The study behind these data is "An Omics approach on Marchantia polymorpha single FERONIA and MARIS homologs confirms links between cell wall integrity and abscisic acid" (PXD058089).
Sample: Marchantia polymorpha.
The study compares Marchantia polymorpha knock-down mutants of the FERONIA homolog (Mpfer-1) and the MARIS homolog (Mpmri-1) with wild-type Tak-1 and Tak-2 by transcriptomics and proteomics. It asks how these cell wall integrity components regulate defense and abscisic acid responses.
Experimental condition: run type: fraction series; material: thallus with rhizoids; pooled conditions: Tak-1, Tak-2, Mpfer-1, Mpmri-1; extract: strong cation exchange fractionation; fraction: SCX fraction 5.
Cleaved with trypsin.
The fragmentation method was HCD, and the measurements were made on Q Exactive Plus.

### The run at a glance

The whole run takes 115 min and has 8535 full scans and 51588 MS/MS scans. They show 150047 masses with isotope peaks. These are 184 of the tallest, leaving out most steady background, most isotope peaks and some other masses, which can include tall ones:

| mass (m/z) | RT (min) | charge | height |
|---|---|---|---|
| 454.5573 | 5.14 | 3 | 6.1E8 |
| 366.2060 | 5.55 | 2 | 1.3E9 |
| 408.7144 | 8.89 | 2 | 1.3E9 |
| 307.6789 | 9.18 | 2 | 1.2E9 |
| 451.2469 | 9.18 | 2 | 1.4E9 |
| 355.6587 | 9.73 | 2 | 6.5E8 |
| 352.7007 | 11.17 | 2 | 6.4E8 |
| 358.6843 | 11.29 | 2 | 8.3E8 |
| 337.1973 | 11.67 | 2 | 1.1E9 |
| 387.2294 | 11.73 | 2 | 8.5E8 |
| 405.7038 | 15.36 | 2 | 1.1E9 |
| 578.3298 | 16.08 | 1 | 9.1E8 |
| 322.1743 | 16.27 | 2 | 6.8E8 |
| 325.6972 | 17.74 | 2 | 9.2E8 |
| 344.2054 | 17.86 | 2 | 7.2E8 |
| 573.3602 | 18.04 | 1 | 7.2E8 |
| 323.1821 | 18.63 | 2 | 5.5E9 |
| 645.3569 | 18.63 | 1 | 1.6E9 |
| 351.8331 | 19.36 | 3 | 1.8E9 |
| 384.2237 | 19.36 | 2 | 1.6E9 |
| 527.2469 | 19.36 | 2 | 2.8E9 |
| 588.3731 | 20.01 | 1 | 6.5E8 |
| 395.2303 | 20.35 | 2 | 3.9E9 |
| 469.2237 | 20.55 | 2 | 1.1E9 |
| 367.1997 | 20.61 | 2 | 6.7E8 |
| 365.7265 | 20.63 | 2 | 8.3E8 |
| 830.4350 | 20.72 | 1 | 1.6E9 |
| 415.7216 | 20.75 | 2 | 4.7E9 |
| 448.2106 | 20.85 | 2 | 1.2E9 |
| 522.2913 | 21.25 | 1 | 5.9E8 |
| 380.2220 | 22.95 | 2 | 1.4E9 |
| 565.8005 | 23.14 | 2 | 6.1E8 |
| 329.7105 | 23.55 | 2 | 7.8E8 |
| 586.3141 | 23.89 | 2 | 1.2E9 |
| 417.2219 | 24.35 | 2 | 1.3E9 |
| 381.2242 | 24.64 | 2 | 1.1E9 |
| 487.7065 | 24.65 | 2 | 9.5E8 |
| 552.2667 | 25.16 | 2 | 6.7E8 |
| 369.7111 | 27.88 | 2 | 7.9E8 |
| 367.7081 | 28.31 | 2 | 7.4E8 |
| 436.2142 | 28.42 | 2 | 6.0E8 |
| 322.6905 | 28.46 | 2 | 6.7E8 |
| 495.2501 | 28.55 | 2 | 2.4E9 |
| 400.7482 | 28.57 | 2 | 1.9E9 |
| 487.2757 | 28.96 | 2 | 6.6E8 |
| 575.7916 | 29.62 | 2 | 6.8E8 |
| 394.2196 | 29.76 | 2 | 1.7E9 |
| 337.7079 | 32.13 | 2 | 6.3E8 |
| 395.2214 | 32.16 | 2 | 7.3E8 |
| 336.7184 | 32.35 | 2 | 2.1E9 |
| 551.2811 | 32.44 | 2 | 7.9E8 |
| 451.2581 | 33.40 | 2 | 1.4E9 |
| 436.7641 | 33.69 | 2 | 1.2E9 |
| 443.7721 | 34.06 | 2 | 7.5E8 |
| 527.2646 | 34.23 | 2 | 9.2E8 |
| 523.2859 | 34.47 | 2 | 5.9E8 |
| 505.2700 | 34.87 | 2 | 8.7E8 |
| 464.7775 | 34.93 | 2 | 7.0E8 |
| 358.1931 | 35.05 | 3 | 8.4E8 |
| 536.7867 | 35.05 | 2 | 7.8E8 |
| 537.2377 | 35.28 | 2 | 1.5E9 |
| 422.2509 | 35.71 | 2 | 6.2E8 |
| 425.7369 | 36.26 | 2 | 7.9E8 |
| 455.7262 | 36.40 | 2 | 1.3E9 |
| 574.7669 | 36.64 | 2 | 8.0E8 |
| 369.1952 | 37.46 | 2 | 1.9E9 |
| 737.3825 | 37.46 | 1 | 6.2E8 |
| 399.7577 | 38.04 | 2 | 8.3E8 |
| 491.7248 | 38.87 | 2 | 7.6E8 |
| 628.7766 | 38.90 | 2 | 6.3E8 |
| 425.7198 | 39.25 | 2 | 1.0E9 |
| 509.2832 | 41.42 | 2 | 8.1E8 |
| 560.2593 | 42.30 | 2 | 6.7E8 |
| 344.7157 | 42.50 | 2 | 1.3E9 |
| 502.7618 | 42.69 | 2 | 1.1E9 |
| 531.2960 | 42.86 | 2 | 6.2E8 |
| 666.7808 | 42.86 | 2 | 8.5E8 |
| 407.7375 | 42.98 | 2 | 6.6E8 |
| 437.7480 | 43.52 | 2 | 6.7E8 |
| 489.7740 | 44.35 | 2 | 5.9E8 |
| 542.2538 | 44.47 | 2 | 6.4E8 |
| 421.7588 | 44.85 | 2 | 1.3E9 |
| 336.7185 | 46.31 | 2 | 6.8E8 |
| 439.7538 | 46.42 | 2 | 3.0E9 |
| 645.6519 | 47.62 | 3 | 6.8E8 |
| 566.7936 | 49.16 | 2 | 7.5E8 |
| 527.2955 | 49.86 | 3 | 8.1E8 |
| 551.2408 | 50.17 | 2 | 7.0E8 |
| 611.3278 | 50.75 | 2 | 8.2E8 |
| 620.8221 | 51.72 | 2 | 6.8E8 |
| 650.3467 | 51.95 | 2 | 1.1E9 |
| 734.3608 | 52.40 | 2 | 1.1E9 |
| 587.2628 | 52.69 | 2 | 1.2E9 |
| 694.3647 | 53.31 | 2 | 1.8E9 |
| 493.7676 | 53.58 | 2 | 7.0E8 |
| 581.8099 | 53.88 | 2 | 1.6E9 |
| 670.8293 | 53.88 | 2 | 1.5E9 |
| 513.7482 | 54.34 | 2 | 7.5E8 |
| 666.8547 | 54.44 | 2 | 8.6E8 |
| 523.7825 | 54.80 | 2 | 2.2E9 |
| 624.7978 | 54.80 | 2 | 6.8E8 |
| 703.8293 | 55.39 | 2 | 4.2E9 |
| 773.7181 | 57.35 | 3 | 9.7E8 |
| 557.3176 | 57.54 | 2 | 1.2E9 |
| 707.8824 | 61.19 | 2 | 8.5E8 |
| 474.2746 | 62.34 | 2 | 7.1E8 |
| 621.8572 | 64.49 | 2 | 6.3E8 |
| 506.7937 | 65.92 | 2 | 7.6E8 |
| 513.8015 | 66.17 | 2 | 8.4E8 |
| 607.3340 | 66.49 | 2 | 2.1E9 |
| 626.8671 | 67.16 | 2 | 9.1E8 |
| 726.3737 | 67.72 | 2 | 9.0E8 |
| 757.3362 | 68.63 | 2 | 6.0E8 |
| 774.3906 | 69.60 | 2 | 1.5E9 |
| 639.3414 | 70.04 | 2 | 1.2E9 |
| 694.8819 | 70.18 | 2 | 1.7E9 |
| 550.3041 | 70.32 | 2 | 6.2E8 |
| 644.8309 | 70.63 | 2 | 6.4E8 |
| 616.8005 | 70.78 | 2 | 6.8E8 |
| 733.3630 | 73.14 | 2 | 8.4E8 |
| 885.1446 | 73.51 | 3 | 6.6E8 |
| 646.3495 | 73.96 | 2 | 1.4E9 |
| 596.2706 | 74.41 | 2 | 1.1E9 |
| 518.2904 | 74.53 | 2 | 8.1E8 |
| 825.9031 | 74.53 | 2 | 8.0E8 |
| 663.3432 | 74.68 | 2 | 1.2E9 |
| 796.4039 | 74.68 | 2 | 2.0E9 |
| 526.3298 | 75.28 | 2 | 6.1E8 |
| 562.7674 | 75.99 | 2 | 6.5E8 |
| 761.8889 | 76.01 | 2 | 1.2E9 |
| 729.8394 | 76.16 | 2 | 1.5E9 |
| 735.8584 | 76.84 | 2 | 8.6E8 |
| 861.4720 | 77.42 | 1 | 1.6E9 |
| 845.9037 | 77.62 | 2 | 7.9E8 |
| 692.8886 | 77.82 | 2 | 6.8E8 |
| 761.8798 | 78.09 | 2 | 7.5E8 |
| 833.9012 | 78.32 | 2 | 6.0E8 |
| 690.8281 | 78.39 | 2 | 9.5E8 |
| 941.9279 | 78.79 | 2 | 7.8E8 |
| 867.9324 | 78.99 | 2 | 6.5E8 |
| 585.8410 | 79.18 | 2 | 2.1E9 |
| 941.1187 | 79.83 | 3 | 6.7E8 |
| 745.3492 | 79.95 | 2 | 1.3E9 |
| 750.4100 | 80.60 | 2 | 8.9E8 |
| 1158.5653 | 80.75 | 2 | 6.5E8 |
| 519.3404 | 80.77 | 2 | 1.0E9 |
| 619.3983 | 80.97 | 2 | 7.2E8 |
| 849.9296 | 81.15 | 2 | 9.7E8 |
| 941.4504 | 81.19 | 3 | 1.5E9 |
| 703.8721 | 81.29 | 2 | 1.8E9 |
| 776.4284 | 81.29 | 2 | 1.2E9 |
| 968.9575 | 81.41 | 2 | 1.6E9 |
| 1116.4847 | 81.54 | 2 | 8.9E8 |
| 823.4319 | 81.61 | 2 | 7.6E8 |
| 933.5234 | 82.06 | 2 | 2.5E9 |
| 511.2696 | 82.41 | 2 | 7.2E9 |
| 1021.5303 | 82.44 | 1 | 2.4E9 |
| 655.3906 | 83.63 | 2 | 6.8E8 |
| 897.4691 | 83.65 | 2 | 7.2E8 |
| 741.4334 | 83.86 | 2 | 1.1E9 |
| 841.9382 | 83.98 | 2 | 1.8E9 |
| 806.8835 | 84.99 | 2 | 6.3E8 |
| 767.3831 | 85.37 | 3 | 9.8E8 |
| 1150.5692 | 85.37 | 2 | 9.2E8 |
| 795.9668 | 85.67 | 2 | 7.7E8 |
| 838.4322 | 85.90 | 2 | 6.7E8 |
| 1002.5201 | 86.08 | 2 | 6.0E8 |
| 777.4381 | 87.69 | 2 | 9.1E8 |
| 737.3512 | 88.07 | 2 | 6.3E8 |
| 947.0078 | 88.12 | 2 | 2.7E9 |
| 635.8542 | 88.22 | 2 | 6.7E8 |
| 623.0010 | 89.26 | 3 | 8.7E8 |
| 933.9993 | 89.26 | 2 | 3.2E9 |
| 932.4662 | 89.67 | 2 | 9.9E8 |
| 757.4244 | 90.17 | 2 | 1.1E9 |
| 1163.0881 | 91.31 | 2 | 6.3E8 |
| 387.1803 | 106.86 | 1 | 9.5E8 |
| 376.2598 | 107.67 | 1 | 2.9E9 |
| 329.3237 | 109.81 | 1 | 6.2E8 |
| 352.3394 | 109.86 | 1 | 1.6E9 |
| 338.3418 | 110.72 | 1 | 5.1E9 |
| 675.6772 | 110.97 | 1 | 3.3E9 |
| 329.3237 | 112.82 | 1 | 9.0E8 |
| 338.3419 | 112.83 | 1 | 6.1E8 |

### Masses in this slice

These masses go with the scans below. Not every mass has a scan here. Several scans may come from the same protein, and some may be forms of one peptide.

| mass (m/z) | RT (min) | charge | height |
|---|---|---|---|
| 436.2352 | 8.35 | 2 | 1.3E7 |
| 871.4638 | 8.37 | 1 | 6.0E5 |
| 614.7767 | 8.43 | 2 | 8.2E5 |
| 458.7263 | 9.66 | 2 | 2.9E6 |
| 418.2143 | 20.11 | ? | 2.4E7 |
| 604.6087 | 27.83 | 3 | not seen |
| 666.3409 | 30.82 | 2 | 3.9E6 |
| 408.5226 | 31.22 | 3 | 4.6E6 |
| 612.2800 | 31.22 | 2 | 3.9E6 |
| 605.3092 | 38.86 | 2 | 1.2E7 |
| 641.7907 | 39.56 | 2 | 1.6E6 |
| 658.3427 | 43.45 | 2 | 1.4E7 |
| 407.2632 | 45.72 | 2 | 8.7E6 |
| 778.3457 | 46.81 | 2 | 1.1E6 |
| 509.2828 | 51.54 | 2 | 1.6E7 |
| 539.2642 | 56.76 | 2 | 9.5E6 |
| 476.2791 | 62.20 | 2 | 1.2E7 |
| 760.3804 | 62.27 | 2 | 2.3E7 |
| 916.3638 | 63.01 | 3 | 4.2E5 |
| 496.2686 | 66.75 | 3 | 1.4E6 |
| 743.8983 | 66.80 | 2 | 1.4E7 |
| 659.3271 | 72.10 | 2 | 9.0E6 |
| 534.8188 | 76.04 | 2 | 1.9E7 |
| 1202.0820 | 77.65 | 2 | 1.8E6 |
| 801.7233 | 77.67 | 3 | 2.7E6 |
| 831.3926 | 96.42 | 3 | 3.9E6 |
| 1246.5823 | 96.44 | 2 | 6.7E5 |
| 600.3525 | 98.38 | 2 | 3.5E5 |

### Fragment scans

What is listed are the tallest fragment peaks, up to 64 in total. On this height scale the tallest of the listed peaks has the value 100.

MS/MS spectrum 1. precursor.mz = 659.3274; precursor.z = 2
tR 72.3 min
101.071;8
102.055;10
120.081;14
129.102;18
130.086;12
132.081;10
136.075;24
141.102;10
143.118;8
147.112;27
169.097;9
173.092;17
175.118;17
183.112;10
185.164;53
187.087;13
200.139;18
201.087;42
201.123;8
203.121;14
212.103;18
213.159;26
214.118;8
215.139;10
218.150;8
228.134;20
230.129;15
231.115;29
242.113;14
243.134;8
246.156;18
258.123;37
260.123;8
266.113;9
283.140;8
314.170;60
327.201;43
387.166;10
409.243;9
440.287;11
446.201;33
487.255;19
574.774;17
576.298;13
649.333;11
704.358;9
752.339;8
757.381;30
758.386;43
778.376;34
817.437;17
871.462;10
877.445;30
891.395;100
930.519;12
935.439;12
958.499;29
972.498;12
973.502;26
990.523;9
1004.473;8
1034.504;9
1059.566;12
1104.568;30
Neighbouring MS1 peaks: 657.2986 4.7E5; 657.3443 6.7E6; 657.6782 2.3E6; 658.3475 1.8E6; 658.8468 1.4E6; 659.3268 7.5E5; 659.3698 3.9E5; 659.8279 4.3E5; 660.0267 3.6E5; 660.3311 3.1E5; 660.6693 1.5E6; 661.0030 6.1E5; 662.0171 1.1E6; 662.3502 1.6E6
Best hit: AELLPC[+57.0215]LGSSDR
Assignment confidence: 90%
Source protein: Transportin-1 (AXG93_1487s1200, A0A176WNZ4)
Peak assignments: y8 at 891.395; b3 at 314.170; b2 at 201.087; y8²⁺ at 446.201; y1 at 175.118; a2 at 173.092; immonium E at 102.055; b4-H2O at 409.243; y9 at 1004.473

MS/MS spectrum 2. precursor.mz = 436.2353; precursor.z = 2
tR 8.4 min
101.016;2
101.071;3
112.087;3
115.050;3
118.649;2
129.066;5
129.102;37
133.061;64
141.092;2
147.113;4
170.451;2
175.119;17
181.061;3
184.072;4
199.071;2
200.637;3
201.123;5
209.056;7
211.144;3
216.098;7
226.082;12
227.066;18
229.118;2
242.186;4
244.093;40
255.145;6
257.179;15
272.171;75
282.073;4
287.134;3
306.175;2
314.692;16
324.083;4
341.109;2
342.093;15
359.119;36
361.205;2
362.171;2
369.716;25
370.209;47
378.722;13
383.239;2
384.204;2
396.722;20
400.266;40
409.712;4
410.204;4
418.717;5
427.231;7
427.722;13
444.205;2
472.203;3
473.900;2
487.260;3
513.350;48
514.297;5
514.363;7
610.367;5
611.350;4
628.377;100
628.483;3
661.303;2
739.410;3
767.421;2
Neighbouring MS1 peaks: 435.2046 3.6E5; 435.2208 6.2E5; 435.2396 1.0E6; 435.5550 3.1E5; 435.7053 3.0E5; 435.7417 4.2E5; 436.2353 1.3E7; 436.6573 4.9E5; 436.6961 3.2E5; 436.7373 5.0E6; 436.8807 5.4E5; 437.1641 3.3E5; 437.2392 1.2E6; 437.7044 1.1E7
Best hit: DQDLKPR
Assignment confidence: 99%
Source protein: Transportin-1 (AXG93_1487s1200, A0A176WNZ4)
Peak assignments: y5 at 628.377; y2 at 272.171; y4 at 513.350; y6-NH3²⁺ at 370.209; y3 at 400.266; b2 at 244.093; b3 at 359.119; y6-H2O²⁺ at 369.716; b2-NH3 at 227.066; y1 at 175.119; y5²⁺ at 314.692; b3-NH3 at 342.093; y4²⁺ at 257.179; y6²⁺ at 378.722; precursor-NH3²⁺ at 427.722; b2-H2O at 226.082; a2 at 216.098; precursor-H2O²⁺ at 427.231; y2-NH3 at 255.145; y5-H2O at 610.367; internal-DL-CO at 201.123; y5-NH3 at 611.350; internal-LK at 242.186; y6-NH3 at 739.410; b4 at 472.203; immonium Q at 101.071; immonium R-NH3 at 112.087; y5-NH3²⁺ at 306.175; b3-H2O at 341.109; a4 at 444.205; y3-NH3 at 383.239; internal-DL at 229.118

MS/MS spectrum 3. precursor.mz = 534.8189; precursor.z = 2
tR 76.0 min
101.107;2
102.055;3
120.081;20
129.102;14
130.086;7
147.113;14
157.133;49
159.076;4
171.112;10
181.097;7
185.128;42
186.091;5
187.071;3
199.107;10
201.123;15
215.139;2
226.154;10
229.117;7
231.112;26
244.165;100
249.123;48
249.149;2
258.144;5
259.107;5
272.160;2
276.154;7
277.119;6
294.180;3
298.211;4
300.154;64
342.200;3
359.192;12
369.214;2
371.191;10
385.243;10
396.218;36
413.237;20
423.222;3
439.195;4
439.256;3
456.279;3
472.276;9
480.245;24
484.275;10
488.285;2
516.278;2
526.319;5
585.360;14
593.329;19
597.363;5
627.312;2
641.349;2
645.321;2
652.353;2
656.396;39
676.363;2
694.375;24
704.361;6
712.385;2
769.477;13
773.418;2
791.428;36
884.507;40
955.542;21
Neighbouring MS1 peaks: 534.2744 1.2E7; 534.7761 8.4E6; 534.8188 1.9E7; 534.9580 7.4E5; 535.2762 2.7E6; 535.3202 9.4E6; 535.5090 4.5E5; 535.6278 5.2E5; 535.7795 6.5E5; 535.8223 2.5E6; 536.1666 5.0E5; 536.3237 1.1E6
Best hit: LADIALIDPK
Assignment confidence: 99%
Source protein: BZIP domain-containing protein (Mp_3g00600, A0AAF6AVX9)
Peak assignments: y2 at 244.165; b3 at 300.154; a2 at 157.133; b2 at 185.128; y8 at 884.507; y6 at 656.396; y9 at 955.542; b4 at 413.237; internal-DI-CO at 201.123; y5 at 585.360; y1 at 147.113; y1-H2O at 129.102; y7 at 769.477; y3 at 359.192; y2-H2O at 226.154; internal-ADIA at 371.191; b5 at 484.275; y7²⁺ at 385.243; y4 at 472.276; internal-DI at 229.117; y1-NH3 at 130.086; b6 at 597.363; internal-IAL at 298.211; internal-AD-CO at 159.076; internal-LID at 342.200; a5 at 456.279; internal-AD at 187.071; internal-LIDP at 439.256; a3 at 272.160; immonium K at 101.107
Probable co-eluting peptide: EFPTIGFEK (2+), giving y2 at 276.154; b2 at 277.119; y3 at 423.222; y4 at 480.245; y5 at 593.329; b6 at 645.321; y6 at 694.375; y7 at 791.428

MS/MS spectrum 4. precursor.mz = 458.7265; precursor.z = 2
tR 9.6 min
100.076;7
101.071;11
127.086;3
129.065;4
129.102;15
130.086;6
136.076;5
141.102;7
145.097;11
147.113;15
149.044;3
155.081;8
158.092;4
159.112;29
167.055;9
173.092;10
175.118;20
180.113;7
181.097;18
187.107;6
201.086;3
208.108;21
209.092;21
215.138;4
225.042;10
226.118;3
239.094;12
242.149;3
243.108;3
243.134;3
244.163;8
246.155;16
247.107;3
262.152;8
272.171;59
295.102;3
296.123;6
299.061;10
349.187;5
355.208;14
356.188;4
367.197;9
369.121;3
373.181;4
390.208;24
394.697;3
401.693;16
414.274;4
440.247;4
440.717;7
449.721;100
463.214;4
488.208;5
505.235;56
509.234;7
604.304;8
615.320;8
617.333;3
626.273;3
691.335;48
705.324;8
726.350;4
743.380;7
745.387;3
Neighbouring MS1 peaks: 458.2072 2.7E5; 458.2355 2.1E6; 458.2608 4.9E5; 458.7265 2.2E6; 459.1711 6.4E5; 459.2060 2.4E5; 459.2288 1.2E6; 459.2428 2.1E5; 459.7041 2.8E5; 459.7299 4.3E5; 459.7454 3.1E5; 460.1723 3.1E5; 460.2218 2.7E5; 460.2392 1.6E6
Best hit: QPSVDQSR
Assignment confidence: 99%
Source protein: Transportin-1 (AXG93_1487s1200, A0A176WNZ4)
Peak assignments: precursor-H2O²⁺ at 449.721; y4 at 505.235; y6 at 691.335; internal-SV-CO at 159.112; y3 at 390.208; b2-H2O at 208.108; b2-NH3 at 209.092; y1 at 175.118; a1 at 101.071; y5 at 604.304; y2 at 262.152; b5-H2O at 509.234; internal-SV at 187.107; b3-NH3 at 296.123; y4-NH3 at 488.208; y1-NH3 at 158.092; y3-NH3 at 373.181; y7²⁺ at 394.697; b2 at 226.118

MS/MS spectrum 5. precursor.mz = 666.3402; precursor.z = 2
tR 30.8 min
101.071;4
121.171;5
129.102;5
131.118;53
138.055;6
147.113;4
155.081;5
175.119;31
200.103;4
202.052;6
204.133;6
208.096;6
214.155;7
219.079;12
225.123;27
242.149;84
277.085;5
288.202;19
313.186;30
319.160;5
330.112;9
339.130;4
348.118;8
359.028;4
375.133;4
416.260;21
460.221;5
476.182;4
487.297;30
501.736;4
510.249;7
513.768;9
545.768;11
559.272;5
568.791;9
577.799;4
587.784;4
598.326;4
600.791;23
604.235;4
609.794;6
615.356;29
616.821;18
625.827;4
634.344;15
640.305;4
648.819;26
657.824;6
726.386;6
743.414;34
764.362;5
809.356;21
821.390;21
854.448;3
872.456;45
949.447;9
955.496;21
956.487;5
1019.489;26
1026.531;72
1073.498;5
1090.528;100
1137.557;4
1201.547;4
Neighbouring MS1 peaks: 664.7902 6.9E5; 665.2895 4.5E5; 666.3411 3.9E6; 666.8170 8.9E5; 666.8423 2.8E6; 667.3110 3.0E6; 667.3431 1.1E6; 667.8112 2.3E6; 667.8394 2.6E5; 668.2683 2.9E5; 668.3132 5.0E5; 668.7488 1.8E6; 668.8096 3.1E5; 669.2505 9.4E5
Best hit: LQAM[+15.9949]EQQAQLR
Assignment confidence: 99%
Source protein: BZIP domain-containing protein (Mp_3g00600, A0AAF6AVX9)
Peak assignments: y9 at 1090.528; b2 at 242.149; y9-CH4SO at 1026.531; y7 at 872.456; y6 at 743.414; y1 at 175.119; y4 at 487.297; b3 at 313.186; y5 at 615.356; b2-NH3 at 225.123; y8 at 1019.489; y10-H2O²⁺ at 600.791; y8-CH4SO at 955.496; y3 at 416.260; y2 at 288.202; precursor-CH4SO²⁺ at 634.344; internal-AM[+15.9949] at 219.079; y9²⁺ at 545.768; y9-CH4SO²⁺ at 513.768; a2 at 214.155; y8²⁺ at 510.249; precursor-NH3²⁺ at 657.824; y6-NH3 at 726.386; y10²⁺ at 609.794; y9-NH3 at 1073.498; internal-M[+15.9949]E at 277.085; b4 at 460.221; internal-QAM[+15.9949]E at 476.182; internal-QA at 200.103; immonium Q at 101.071; y5-NH3 at 598.326; y10-CH4SO²⁺ at 577.799; y8-NH3²⁺ at 501.736; y7-H2O at 854.448

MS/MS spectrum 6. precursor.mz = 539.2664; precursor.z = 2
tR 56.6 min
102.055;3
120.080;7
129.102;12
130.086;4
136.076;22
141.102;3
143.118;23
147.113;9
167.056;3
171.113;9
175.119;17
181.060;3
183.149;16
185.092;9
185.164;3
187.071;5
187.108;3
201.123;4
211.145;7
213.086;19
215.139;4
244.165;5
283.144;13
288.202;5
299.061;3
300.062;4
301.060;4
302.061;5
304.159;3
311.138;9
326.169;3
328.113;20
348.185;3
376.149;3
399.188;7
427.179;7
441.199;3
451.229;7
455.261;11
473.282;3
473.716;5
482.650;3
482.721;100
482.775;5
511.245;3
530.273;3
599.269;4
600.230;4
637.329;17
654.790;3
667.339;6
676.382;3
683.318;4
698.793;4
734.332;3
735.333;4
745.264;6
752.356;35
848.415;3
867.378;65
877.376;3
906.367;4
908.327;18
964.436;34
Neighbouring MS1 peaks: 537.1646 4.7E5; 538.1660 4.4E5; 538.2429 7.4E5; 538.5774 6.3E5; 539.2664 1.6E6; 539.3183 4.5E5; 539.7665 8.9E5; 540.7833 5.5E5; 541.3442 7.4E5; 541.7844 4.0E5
Best hit: LPDDVSFER
Assignment confidence: 99%
Source protein: BZIP domain-containing protein (Mp_3g00600, A0AAF6AVX9)
Peak assignments: y8²⁺ at 482.721; y7 at 867.378; y6 at 752.356; y8 at 964.436; internal-PDD at 328.113; internal-PD at 213.086; y1 at 175.119; y5 at 637.329; a2 at 183.149; internal-PD-CO at 185.092; immonium F at 120.080; b2 at 211.145; y3 at 451.229; internal-PDDV at 427.179; y8-H2O²⁺ at 473.716; y6-NH3 at 735.333; immonium E at 102.055; b3 at 326.169; internal-VS at 187.108; b4 at 441.199; y2 at 304.159

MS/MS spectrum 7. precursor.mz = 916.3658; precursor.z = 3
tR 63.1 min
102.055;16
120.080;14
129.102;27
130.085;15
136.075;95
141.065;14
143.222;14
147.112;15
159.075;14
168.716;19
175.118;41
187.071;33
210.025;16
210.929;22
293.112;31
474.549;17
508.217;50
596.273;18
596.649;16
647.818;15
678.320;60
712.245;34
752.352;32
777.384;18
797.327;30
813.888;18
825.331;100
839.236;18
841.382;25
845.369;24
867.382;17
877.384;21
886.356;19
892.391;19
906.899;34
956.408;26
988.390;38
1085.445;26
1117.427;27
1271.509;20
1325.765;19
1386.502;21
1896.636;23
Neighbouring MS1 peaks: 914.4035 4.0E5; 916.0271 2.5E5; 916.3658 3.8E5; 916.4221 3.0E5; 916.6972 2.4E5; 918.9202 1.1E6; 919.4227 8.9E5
Best hit: HDSGEEGIYEGEGDGEEDYGIM[+15.9949]ADR isolated at M+1
Assignment confidence: 90%
Source protein: CHD3-type chromatin-remodeling factor PICKLE (AXG93_3104s1030, A0A176WQC4)
Peak assignments: b8 at 825.331; immonium Y at 136.075; y6 at 678.320; y4 at 508.217; y1 at 175.118; b9 at 988.390; b7 at 712.245; internal-GE at 187.071; internal-YE at 293.112; b10 at 1117.427; y9 at 1085.445; y8 at 956.408; y7 at 841.382; y11 at 1271.509; y7-CH4SO at 777.384; immonium E at 102.055; internal-GE-CO at 159.075

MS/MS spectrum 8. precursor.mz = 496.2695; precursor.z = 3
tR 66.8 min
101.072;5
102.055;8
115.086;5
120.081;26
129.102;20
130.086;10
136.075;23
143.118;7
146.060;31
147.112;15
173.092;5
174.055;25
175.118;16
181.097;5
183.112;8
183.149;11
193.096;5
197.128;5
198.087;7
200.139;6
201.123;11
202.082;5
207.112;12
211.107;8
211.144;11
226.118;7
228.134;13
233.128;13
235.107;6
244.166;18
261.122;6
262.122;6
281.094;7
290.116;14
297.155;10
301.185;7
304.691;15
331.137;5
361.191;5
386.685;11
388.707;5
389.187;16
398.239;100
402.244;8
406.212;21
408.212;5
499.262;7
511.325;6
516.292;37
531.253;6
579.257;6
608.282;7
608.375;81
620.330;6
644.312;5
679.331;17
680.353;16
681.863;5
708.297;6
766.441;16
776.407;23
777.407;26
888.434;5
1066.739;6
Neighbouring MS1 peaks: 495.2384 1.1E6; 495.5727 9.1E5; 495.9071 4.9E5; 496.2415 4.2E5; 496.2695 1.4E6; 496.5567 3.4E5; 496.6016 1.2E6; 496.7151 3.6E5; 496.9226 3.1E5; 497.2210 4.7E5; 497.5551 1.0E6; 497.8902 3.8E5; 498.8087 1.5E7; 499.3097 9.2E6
Best hit: INSFSATSAPLPGPK
Assignment confidence: 99%
Source protein: BZIP domain-containing protein (Mp_3g00600, A0AAF6AVX9)
Peak assignments: y4 at 398.239; y6 at 608.375; immonium F at 120.081; y1-H2O at 129.102; y2 at 244.166; y8 at 766.441; y1 at 147.112; y6²⁺ at 304.691; b2 at 228.134; y1-NH3 at 130.086; b3-H2O at 297.155; b2-NH3 at 211.107; y3 at 301.185; b5-H2O at 531.253; a2 at 200.139; y5 at 511.325

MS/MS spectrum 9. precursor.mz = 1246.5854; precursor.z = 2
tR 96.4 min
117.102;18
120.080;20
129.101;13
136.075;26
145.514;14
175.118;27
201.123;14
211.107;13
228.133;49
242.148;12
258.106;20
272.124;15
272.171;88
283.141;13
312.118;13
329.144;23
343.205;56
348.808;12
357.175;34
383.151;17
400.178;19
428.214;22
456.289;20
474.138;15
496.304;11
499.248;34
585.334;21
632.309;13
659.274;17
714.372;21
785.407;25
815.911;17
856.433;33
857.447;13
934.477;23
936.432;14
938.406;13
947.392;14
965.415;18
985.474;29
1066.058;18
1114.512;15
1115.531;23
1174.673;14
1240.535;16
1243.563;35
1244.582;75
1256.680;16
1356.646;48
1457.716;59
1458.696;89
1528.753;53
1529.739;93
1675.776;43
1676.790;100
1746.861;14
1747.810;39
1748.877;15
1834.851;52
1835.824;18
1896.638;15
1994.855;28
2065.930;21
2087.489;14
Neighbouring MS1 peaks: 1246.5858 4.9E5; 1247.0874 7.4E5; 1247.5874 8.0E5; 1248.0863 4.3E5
Best hit: VQEAAC[+57.0215]SAFATLEEEAAEELAPR
Assignment confidence: 99%
Source protein: Transportin-1 (AXG93_1487s1200, A0A176WNZ4)
Peak assignments: y2 at 272.171; y13 at 1457.716; y3 at 343.205; y14 at 1528.753; b2 at 228.133; y12 at 1356.646; y15 at 1675.776; y11 at 1243.563; b5 at 499.248; b3 at 357.175; y8 at 856.433; y9 at 985.474; y1 at 175.118; y7 at 785.407; internal-QEA at 329.144; b4 at 428.214; y6 at 714.372; y5 at 585.334; y4 at 456.289; immonium F at 120.080; internal-QEAA at 400.178; b6 at 659.274; y10 at 1114.512; internal-EAA at 272.124; y16 at 1746.861; b9-NH3 at 947.392; b2-NH3 at 211.107

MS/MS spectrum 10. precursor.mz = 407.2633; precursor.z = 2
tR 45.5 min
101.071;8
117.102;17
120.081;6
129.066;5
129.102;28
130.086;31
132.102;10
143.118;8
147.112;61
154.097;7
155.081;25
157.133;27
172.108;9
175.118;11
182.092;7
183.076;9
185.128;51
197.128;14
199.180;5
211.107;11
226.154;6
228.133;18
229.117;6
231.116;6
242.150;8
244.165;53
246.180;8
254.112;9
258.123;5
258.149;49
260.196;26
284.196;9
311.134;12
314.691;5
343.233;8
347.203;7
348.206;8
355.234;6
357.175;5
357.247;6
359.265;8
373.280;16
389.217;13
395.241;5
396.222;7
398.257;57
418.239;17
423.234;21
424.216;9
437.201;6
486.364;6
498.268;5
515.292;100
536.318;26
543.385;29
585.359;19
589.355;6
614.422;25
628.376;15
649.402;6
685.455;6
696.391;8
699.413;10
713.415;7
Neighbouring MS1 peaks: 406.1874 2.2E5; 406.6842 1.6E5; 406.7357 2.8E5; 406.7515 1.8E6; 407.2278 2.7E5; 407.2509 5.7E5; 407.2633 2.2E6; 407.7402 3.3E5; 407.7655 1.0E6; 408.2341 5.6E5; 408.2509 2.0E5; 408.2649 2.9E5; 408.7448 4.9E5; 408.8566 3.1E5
Best hit: QAAGLLLK
Assignment confidence: 99%
Source protein: Transportin-1 (AXG93_1487s1200, A0A176WNZ4)
Peak assignments: y1 at 147.112; precursor-H2O²⁺ at 398.257; y1-NH3 at 130.086; y5 at 543.385; y1-H2O at 129.102; b6-H2O at 536.318; y2 at 260.196; y6 at 614.422; b5-H2O at 423.234; y3 at 373.280; b4-NH3 at 311.134; b2-NH3 at 183.076; internal-GLL at 284.196; b5-NH3 at 424.216; a2 at 172.108; b3-NH3 at 254.112; internal-AGL at 242.150; y7²⁺ at 343.233; a1 at 101.071; b2-H2O at 182.092; y7 at 685.455; y4 at 486.364; b7-H2O at 649.402; internal-AGLL at 355.234

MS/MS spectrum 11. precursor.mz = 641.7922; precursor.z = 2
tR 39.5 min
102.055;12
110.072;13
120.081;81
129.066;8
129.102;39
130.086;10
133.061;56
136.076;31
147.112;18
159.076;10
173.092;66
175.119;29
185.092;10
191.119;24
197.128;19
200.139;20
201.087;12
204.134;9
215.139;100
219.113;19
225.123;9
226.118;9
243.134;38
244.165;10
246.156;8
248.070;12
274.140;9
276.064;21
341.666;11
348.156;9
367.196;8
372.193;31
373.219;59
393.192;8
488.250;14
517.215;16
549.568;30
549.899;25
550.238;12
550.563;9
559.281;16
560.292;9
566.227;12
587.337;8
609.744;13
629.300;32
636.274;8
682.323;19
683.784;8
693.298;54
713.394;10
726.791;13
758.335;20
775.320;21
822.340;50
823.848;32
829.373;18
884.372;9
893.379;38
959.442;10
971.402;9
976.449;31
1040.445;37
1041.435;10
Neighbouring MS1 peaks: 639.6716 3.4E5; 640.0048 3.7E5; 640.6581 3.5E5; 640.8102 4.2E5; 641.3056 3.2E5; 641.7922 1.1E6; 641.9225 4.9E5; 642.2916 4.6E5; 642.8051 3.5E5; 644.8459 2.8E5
Best hit: EIFAEGNEM[+15.9949]AR
Assignment confidence: 99%
Source protein: CHD3-type chromatin-remodeling factor PICKLE (AXG93_3104s1030, A0A176WQC4)
Peak assignments: a2 at 215.139; immonium F at 120.081; y6 at 693.298; y7 at 822.340; y8 at 893.379; b2 at 243.134; y9 at 1040.445; y6-CH4SO at 629.300; b3-H2O at 372.193; y9-CH4SO at 976.449; y1 at 175.119; a1 at 102.055; b2-H2O at 225.123; internal-FAE at 348.156; y2 at 246.156; y5 at 636.274; y3 at 393.192

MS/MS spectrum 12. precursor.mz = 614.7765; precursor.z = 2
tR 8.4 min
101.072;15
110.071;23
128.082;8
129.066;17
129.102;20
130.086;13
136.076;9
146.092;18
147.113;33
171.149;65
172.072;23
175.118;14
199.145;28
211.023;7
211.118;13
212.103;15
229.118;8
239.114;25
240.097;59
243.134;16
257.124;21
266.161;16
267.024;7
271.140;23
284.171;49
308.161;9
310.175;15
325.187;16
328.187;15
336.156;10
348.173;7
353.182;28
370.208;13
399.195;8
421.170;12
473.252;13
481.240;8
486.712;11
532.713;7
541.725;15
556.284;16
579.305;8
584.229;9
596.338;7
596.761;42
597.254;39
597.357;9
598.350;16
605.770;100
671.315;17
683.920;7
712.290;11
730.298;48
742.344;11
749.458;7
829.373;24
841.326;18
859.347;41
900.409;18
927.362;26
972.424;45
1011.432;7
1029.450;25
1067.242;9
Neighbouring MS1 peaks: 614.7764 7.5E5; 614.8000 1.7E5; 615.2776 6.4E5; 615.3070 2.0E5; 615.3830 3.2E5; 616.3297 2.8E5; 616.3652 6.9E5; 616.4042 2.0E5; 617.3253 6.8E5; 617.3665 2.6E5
Best hit: QQLEDSEDHK
Assignment confidence: 99%
Source protein: CHD3-type chromatin-remodeling factor PICKLE (AXG93_3104s1030, A0A176WQC4)
Peak assignments: precursor-H2O²⁺ at 605.770; b2-NH3 at 240.097; y2 at 284.171; y6 at 730.298; y8 at 972.424; y7 at 859.347; b5-NH3 at 597.254; y1 at 147.113; b3-NH3 at 353.182; b8-H2O at 927.362; b2-H2O at 239.114; immonium H at 110.071; b2 at 257.124; y1-H2O at 129.102; y7-H2O at 841.326; internal-LE at 243.134; y2-H2O at 266.161; b9²⁺ at 541.725; a1 at 101.072; b3 at 370.208; y1-NH3 at 130.086; y7-H2O²⁺ at 421.170; y6-H2O at 712.290; y8²⁺ at 486.712; b4-H2O at 481.240; y3 at 399.195; b9-H2O²⁺ at 532.713

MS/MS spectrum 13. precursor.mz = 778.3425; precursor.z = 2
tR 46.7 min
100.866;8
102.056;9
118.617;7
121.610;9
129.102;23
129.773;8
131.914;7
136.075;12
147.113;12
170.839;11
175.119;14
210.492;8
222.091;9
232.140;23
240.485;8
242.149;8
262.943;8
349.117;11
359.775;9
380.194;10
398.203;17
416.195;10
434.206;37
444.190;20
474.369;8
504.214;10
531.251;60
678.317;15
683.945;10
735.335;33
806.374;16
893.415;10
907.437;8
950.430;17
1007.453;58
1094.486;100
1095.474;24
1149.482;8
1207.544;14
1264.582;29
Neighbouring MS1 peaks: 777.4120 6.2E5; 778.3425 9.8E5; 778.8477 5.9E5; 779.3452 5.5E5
Best hit: GSM[+15.9949]GLSGGSAGFPSDGR
Assignment confidence: 99%
Source protein: BZIP domain-containing protein (Mp_3g00600, A0AAF6AVX9)
Peak assignments: y12 at 1094.486; y5 at 531.251; y11 at 1007.453; y7 at 735.335; y14 at 1264.582; y2 at 232.140; b5-H2O at 444.190; b5-CH4SO at 398.203; y10 at 950.430; y8 at 806.374; y6 at 678.317; y1 at 175.119; b4 at 349.117; y9 at 893.415

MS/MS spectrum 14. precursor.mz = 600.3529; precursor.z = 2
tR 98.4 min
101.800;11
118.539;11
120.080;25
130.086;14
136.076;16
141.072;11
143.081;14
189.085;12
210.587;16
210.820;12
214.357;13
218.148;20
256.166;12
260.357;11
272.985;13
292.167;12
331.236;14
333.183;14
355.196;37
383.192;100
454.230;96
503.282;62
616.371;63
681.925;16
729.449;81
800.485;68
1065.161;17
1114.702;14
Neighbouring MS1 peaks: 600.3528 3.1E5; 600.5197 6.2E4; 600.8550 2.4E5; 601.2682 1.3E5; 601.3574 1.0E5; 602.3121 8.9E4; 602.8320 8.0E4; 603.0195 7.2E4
Best hit: QSALALLGDLAK
Assignment confidence: 99%
Source protein: Transportin-1 (AXG93_1487s1200, A0A176WNZ4)
Peak assignments: b4-NH3 at 383.192; b5-NH3 at 454.230; y7 at 729.449; y8 at 800.485; y6 at 616.371; y5 at 503.282; y2 at 218.148; y3 at 331.236; y1-NH3 at 130.086; internal-ALA at 256.166

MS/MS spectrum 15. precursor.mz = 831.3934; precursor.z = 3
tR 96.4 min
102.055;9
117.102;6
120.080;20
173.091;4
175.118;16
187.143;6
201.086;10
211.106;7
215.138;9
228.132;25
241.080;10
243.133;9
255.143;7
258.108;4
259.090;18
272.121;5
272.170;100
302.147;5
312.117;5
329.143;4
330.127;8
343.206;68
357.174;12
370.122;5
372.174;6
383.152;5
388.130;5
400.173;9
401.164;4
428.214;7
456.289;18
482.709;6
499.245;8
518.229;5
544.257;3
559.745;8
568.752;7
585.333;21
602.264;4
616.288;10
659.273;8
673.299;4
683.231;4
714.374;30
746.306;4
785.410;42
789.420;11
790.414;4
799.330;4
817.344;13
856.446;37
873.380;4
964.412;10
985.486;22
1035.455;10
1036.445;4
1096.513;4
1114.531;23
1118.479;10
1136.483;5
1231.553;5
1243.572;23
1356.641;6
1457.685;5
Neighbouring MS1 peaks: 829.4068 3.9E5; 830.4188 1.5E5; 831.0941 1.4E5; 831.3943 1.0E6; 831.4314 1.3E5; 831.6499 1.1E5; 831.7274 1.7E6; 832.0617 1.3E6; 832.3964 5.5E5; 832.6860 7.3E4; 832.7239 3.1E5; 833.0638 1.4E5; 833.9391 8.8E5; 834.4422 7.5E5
The same neutral mass as scan 9, in a different charge state and at about the same time. Shared peaks include that scan's y6, y7, y8, y9, y10, y11, y12 and y13.
Best hit: VQEAAC[+57.0215]SAFATLEEEAAEELAPR
Assignment confidence: 99%
Source protein: Transportin-1 (AXG93_1487s1200, A0A176WNZ4)
Peak assignments: y2 at 272.170; y3 at 343.206; y7 at 785.410; y8 at 856.446; y6 at 714.374; b2 at 228.132; y10 at 1114.531; y11 at 1243.572; y9 at 985.486; y5 at 585.333; immonium F at 120.080; y4 at 456.289; internal-EE at 259.090; y1 at 175.118; b8 at 817.344; b3 at 357.174; internal-EE-H2O at 241.080; b9 at 964.412; b10 at 1035.455; b11-H2O at 1118.479; internal-EA at 201.086; internal-TL at 215.138; immonium E at 102.055; internal-LE at 243.133; internal-EEA at 330.127; b5 at 499.245; b6 at 659.273; b2-NH3 at 211.106; b4 at 428.214; y2-NH3 at 255.143; y12 at 1356.641; internal-LEE at 372.174; internal-TL-CO at 187.143; internal-EAA at 272.121; b11 at 1136.483; internal-EEA-H2O at 312.117; internal-EEE at 388.130; internal-EEE-H2O at 370.122; y13 at 1457.685; b7 at 746.306; b8-H2O at 799.330; y10-H2O at 1096.513; internal-AT at 173.091; internal-EEAA at 401.164; internal-QEA at 329.143; internal-QE at 258.108

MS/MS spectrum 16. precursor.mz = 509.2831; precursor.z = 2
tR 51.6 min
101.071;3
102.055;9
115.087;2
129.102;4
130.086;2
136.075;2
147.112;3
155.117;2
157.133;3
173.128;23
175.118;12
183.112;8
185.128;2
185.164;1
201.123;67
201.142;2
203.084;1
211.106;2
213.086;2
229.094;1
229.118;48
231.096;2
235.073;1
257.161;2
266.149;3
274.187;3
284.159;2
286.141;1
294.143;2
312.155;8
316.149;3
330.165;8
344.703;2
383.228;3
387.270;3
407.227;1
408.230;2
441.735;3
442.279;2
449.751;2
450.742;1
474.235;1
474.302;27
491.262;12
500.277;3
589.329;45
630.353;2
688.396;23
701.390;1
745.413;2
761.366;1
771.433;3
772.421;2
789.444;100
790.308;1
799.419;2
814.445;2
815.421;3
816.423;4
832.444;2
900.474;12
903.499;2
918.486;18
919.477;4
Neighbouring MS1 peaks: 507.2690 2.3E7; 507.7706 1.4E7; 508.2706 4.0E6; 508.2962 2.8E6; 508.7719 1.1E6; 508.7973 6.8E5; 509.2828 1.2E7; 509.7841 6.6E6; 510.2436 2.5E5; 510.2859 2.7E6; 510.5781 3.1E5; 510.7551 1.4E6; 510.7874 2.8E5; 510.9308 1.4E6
Best hit: VETVDSLVR
Assignment confidence: 99%
Source protein: AMMECR1 domain-containing protein (Mp_6g12920, A0AAF6BRG7)
Peak assignments: y7 at 789.444; a2 at 201.123; b2 at 229.118; y5 at 589.329; y4 at 474.302; y6 at 688.396; y8 at 918.486; y1 at 175.118; y8-H2O at 900.474; immonium E at 102.055; b3-H2O at 312.155; b3 at 330.165; y2 at 274.187; precursor-H2O²⁺ at 500.277; internal-TVD at 316.149; y7-H2O at 771.433; y3 at 387.270; y2-NH3 at 257.161; internal-ET-H2O at 213.086; y6²⁺ at 344.703; b2-H2O at 211.106; internal-ET at 231.096; y7-NH3 at 772.421; y8-H2O²⁺ at 450.742

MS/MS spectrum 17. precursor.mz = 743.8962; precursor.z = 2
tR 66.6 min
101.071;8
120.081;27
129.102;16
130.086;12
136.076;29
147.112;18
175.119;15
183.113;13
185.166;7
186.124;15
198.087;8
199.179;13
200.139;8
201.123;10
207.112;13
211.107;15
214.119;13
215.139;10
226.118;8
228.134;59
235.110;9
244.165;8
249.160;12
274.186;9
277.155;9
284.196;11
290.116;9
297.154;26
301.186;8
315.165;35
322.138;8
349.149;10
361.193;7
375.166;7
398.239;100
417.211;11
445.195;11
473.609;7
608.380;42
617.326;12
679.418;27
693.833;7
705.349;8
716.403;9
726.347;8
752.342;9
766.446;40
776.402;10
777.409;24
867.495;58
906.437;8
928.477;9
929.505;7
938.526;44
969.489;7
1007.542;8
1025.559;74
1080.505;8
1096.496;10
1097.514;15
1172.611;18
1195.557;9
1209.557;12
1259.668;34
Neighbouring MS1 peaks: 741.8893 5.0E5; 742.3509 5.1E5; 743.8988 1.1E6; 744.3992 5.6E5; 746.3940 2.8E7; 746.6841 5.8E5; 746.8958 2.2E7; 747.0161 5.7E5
The same neutral mass as scan 8, at another charge and at about the same time. Shared peaks include that scan's b2, y1, y2, y3, y4, y6 and y8.
Best hit: INSFSATSAPLPGPK
Assignment confidence: 99%
Source protein: BZIP domain-containing protein (Mp_3g00600, A0AAF6AVX9)
Peak assignments: y4 at 398.239; y11 at 1025.559; b2 at 228.134; y9 at 867.495; y10 at 938.526; y6 at 608.380; y8 at 766.446; b3 at 315.165; y13 at 1259.668; y7 at 679.418; immonium F at 120.081; b3-H2O at 297.154; y1 at 147.112; y1-H2O at 129.102; b2-NH3 at 211.107; y1-NH3 at 130.086; internal-NSF at 349.149; y11-H2O at 1007.542; y3 at 301.186; y2 at 244.165; a2 at 200.139; internal-SFS at 322.138

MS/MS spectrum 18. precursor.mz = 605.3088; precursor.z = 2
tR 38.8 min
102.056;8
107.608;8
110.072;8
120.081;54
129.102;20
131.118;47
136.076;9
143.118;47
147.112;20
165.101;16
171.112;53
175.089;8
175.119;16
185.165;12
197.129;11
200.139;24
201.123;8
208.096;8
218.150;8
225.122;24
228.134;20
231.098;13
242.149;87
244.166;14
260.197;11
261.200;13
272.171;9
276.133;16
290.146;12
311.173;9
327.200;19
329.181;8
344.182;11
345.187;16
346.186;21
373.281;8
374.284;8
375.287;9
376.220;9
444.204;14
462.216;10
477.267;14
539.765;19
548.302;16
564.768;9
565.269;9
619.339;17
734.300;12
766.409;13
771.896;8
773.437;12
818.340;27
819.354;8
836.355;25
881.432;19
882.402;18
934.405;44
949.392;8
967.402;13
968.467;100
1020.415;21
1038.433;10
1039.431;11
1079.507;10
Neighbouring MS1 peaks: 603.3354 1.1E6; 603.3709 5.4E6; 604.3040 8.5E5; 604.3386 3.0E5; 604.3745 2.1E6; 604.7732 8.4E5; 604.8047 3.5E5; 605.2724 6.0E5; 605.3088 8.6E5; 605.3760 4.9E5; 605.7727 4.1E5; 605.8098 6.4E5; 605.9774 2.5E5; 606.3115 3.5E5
Best hit: LQSDFAATSAAK
Assignment confidence: 99%
Source protein: BZIP domain-containing protein (Mp_3g00600, A0AAF6AVX9)
Peak assignments: y10 at 968.467; b2 at 242.149; immonium F at 120.081; b2-NH3 at 225.122; y2-H2O at 200.139; y1-H2O at 129.102; y1 at 147.112; y11-H2O²⁺ at 539.765; y9 at 881.432; y7 at 619.339; y6 at 548.302; b4 at 444.204; y5 at 477.267; y8 at 766.409; y11-NH3 at 1079.507; y4 at 376.220; b3-H2O at 311.173; y2-NH3 at 201.123; b3 at 329.181; y2 at 218.150

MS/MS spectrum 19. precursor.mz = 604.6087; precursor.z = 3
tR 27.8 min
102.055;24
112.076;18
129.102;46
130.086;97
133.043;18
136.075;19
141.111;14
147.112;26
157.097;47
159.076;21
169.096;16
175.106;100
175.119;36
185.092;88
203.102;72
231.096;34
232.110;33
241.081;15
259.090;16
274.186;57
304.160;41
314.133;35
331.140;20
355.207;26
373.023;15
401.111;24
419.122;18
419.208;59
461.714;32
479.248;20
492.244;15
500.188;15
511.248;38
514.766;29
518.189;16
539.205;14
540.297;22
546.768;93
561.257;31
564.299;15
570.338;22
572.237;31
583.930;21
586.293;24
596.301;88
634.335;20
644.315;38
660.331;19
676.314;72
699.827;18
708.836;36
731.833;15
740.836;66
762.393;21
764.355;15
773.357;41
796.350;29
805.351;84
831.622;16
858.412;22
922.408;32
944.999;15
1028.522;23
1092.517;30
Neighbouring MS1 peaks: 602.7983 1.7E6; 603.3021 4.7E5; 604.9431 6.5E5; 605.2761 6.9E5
Best hit: TTEEC[+57.0215]VAVC[+57.0215]QSKPM[+15.9949]R
Assignment confidence: 99%
Source protein: tRNA-binding domain-containing protein (AXG93_3911s1300, A0A176W313)
Peak assignments: a2 at 175.106; y9²⁺ at 546.768; y10²⁺ at 596.301; b2-H2O at 185.092; y13²⁺ at 805.351; b2 at 203.102; y11²⁺ at 676.314; y12²⁺ at 740.836; y3 at 419.208; y13-CH4SO²⁺ at 773.357; y11-CH4SO²⁺ at 644.315; y8²⁺ at 511.248; y12-CH4SO²⁺ at 708.836; y1 at 175.119; b3-H2O at 314.133; internal-TE at 231.096; y7 at 922.408; y7²⁺ at 461.714; y9 at 1092.517; y9-CH4SO²⁺ at 514.766; y13-H2O²⁺ at 796.350; y3-CH4SO at 355.207; immonium E at 102.055; internal-EEC[+57.0215]-H2O at 401.111; y9-CH4SO at 1028.522; y5-CH4SO at 570.338; y6 at 762.393; internal-C[+57.0215]VA at 331.140; y8-CH4SO²⁺ at 479.248; y5 at 634.335; immonium C(cam) at 133.043; internal-EEC[+57.0215] at 419.122; internal-EEC[+57.0215]V at 518.189; internal-EE at 259.090; y12-H2O²⁺ at 731.833; internal-EE-H2O at 241.081; y10-CH4SO²⁺ at 564.299

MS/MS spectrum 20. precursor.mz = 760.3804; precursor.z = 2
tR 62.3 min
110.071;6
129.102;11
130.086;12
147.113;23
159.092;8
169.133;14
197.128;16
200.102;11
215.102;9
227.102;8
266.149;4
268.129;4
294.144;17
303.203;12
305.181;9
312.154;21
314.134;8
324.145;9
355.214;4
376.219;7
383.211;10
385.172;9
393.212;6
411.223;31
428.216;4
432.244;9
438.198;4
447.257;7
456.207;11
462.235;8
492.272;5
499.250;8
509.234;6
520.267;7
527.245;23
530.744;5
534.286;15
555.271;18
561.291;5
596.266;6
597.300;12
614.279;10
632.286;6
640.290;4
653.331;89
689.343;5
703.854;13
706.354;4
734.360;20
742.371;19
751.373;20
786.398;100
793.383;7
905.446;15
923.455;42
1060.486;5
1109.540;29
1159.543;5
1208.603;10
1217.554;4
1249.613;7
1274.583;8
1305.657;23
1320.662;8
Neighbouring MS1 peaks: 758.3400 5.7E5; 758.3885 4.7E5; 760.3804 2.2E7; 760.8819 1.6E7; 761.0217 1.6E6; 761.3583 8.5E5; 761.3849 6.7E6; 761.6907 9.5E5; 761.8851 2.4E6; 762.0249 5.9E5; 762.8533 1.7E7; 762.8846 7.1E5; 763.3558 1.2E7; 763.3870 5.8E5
Best hit: [+42.0106]-ATPVWHPQEEGVK
Assignment confidence: 99%
Source protein: Transportin-1 (AXG93_1487s1200, A0A176WNZ4)
Peak assignments: y7 at 786.398; y11²⁺ at 653.331; y8 at 923.455; b4 at 411.223; y9 at 1109.540; y1 at 147.113; y11 at 1305.657; b3 at 312.154; b6 at 734.360; precursor-H2O²⁺ at 751.373; y9²⁺ at 555.271; b3-H2O at 294.144; internal-PV at 197.128; y8-H2O at 905.446; internal-PV-CO at 169.133; y12²⁺ at 703.854; y3 at 303.203; b5 at 597.300; y1-NH3 at 130.086; y1-H2O at 129.102; y10 at 1208.603; internal-WH at 324.145; y4 at 432.244; b2 at 215.102; immonium W at 159.092; y8²⁺ at 462.235; b11 at 1274.583; internal-PVWH at 520.267; immonium H at 110.071; b4-H2O at 393.212; y6 at 689.343; y5 at 561.291; b10 at 1217.554; internal-PQEEGV at 640.290

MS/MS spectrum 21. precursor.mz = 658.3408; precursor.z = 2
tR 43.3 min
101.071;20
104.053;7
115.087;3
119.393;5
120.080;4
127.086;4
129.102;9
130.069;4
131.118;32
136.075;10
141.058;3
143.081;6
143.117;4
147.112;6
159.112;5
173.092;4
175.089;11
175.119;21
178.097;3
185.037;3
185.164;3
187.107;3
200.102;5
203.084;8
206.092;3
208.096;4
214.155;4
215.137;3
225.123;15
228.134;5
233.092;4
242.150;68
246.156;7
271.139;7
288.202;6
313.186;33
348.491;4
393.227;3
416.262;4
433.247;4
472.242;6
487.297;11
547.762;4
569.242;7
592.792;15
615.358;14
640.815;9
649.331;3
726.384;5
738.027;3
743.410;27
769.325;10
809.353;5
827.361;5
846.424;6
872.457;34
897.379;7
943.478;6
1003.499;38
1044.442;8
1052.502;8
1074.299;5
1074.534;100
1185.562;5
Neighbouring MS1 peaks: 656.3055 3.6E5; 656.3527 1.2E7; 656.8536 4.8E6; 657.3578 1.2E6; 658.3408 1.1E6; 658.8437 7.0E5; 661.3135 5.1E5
Against scan 5, this peptide measures about 16.00 Da lighter. Shared peaks include that scan's b3, y1, y2, y3, y4, y5, y6 and y7. Shifted by that mass: that scan's y8 to 1003.499, y9 to 1074.534.
Best hit: LQAMEQQAQLR
Assignment confidence: 99%
Source protein: BZIP domain-containing protein (Mp_3g00600, A0AAF6AVX9)
Peak assignments: y9 at 1074.534; b2 at 242.150; y8 at 1003.499; y7 at 872.457; b3 at 313.186; y6 at 743.410; y1 at 175.119; immonium Q at 101.071; b2-NH3 at 225.123; y10-H2O²⁺ at 592.792; y5 at 615.358; internal-AM-CO at 175.089; y4 at 487.297; internal-AM at 203.084; immonium M at 104.053; y2 at 288.202; y6-NH3 at 726.384; internal-QA at 200.102; y10-NH3 at 1185.562; y3 at 416.262; a2 at 214.155; precursor-H2O²⁺ at 649.331

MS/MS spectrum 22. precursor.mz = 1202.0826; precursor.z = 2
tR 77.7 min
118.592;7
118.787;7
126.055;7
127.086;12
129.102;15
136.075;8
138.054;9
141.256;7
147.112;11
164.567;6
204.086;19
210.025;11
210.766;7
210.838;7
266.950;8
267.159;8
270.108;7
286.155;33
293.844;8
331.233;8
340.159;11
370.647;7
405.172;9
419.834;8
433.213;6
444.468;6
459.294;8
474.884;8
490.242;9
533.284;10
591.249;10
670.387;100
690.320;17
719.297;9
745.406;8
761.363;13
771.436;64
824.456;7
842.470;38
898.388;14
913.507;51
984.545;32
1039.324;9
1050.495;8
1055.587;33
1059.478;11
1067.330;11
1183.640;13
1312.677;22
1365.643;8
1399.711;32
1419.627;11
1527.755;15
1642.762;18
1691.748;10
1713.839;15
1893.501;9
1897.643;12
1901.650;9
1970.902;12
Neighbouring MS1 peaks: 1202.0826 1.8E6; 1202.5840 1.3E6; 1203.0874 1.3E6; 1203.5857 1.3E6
Best hit: VWFGAEADQSEQAAAATPNQIAK
Assignment confidence: 99%
Source protein: tRNA-binding domain-containing protein (AXG93_3911s1300, A0A176W313)
Peak assignments: y6 at 670.387; y7 at 771.436; y9 at 913.507; y8 at 842.470; b2 at 286.155; y11 at 1055.587; y10 at 984.545; y14 at 1399.711; y13 at 1312.677; b6 at 690.320; y17 at 1713.839; y15 at 1527.755; y1-H2O at 129.102; y12 at 1183.640; b7 at 761.363; b13 at 1419.627; internal-PNQ at 340.159; y1 at 147.112; b4 at 490.242; internal-FGAE at 405.172; y3 at 331.233; y21-H2O²⁺ at 1050.495; y4 at 459.294; y8-H2O at 824.456

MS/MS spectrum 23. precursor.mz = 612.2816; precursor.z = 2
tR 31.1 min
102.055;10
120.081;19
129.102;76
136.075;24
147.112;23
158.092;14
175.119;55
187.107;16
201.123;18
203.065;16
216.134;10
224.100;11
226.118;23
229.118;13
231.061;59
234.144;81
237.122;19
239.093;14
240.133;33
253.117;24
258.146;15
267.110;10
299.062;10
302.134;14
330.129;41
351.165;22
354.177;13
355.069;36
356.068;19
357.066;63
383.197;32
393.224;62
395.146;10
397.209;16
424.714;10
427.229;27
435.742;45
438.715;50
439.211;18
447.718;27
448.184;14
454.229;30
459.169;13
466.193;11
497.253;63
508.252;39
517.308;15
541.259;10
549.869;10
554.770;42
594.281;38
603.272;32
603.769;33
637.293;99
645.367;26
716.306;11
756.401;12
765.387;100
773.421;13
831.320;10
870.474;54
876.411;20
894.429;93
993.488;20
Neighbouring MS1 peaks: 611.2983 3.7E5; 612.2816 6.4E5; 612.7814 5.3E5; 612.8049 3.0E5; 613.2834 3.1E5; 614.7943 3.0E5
Best hit: DDVEKEDAFR
Assignment confidence: 99%
Source protein: Transportin-1 (AXG93_1487s1200, A0A176WNZ4)
Peak assignments: y6 at 765.387; y5 at 637.293; y7 at 894.429; y8²⁺ at 497.253; y3 at 393.224; b2 at 231.061; y1 at 175.119; y7-H2O²⁺ at 438.715; y9²⁺ at 554.770; b3 at 330.129; y4 at 508.252; internal-EK-H2O at 240.133; precursor-NH3²⁺ at 603.769; precursor-H2O²⁺ at 603.272; y6²⁺ at 383.197; y7²⁺ at 447.718; y7-H2O at 876.411; y8 at 993.488; immonium F at 120.081; internal-VE-CO at 201.123; a2 at 203.065; internal-EK at 258.146; y1-NH3 at 158.092; a3 at 302.134; b4 at 459.169; internal-VE at 229.118; b6 at 716.306; immonium E at 102.055

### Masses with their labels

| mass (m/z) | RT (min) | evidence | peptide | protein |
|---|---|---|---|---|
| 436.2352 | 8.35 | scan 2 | DQDLKPR | Transportin-1 (A0A176WNZ4) |
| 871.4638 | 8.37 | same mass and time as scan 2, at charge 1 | DQDLKPR | Transportin-1 (A0A176WNZ4) |
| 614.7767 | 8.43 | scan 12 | QQLEDSEDHK | CHD3-type chromatin-remodeling factor PICKLE (A0A176WQC4) |
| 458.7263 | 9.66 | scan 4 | QPSVDQSR | Transportin-1 (A0A176WNZ4) |
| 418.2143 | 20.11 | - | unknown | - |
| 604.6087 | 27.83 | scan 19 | TTEEC[+57.0215]VAVC[+57.0215]QSKPM[+15.9949]R | tRNA-binding domain-containing protein (A0A176W313) |
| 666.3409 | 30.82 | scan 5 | LQAM[+15.9949]EQQAQLR | BZIP domain-containing protein (A0AAF6AVX9) |
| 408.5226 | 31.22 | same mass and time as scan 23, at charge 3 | DDVEKEDAFR | Transportin-1 (A0A176WNZ4) |
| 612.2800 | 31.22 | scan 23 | DDVEKEDAFR | Transportin-1 (A0A176WNZ4) |
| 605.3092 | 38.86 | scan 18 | LQSDFAATSAAK | BZIP domain-containing protein (A0AAF6AVX9) |
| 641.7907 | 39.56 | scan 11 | EIFAEGNEM[+15.9949]AR | CHD3-type chromatin-remodeling factor PICKLE (A0A176WQC4) |
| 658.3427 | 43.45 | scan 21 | LQAMEQQAQLR | BZIP domain-containing protein (A0AAF6AVX9) |
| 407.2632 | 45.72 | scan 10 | QAAGLLLK | Transportin-1 (A0A176WNZ4) |
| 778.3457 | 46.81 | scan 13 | GSM[+15.9949]GLSGGSAGFPSDGR | BZIP domain-containing protein (A0AAF6AVX9) |
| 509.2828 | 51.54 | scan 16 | VETVDSLVR | AMMECR1 domain-containing protein (A0AAF6BRG7) |
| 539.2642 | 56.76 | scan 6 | LPDDVSFER | BZIP domain-containing protein (A0AAF6AVX9) |
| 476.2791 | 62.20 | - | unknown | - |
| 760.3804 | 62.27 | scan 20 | [+42.0106]-ATPVWHPQEEGVK | Transportin-1 (A0A176WNZ4) |
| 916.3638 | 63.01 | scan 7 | HDSGEEGIYEGEGDGEEDYGIM[+15.9949]ADR isolated at M+1 | CHD3-type chromatin-remodeling factor PICKLE (A0A176WQC4) |
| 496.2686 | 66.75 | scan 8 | INSFSATSAPLPGPK | BZIP domain-containing protein (A0AAF6AVX9) |
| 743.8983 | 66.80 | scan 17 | INSFSATSAPLPGPK | BZIP domain-containing protein (A0AAF6AVX9) |
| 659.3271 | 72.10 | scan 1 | AELLPC[+57.0215]LGSSDR | Transportin-1 (A0A176WNZ4) |
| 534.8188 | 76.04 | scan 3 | LADIALIDPK | BZIP domain-containing protein (A0AAF6AVX9) |
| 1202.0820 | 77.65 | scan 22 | VWFGAEADQSEQAAAATPNQIAK | tRNA-binding domain-containing protein (A0A176W313) |
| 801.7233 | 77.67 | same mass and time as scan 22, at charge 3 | VWFGAEADQSEQAAAATPNQIAK | tRNA-binding domain-containing protein (A0A176W313) |
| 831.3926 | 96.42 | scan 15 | VQEAAC[+57.0215]SAFATLEEEAAEELAPR | Transportin-1 (A0A176WNZ4) |
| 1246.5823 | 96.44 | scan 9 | VQEAAC[+57.0215]SAFATLEEEAAEELAPR | Transportin-1 (A0A176WNZ4) |
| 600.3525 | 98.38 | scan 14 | QSALALLGDLAK | Transportin-1 (A0A176WNZ4) |

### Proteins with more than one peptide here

- Scans 1, 2, 4, 9, 10, 14, 15, 20 and 23: 8 peptides of Transportin-1 (AXG93_1487s1200, A0A176WNZ4). These scans cover residues 2-14, 25-32, 66-73, 93-104, 347-353, 509-531, 695-706 and 820-829 of its 905 residues.
- Scans 3, 5, 6, 8, 13, 17, 18 and 21: 6 peptides of BZIP domain-containing protein (Mp_3g00600, A0AAF6AVX9). These scans cover residues 15-26, 146-154, 184-198, 231-247, 286-295 and 360-370 of its 465 residues.
- Scans 7, 11 and 12: 3 peptides of CHD3-type chromatin-remodeling factor PICKLE (AXG93_3104s1030, A0A176WQC4). These scans cover residues 198-222, 1002-1012 and 1141-1150 of its 1766 residues.
- Scans 19 and 22: 2 peptides of tRNA-binding domain-containing protein (AXG93_3911s1300, A0A176W313). These scans cover residues 198-220 and 233-247 of its 322 residues.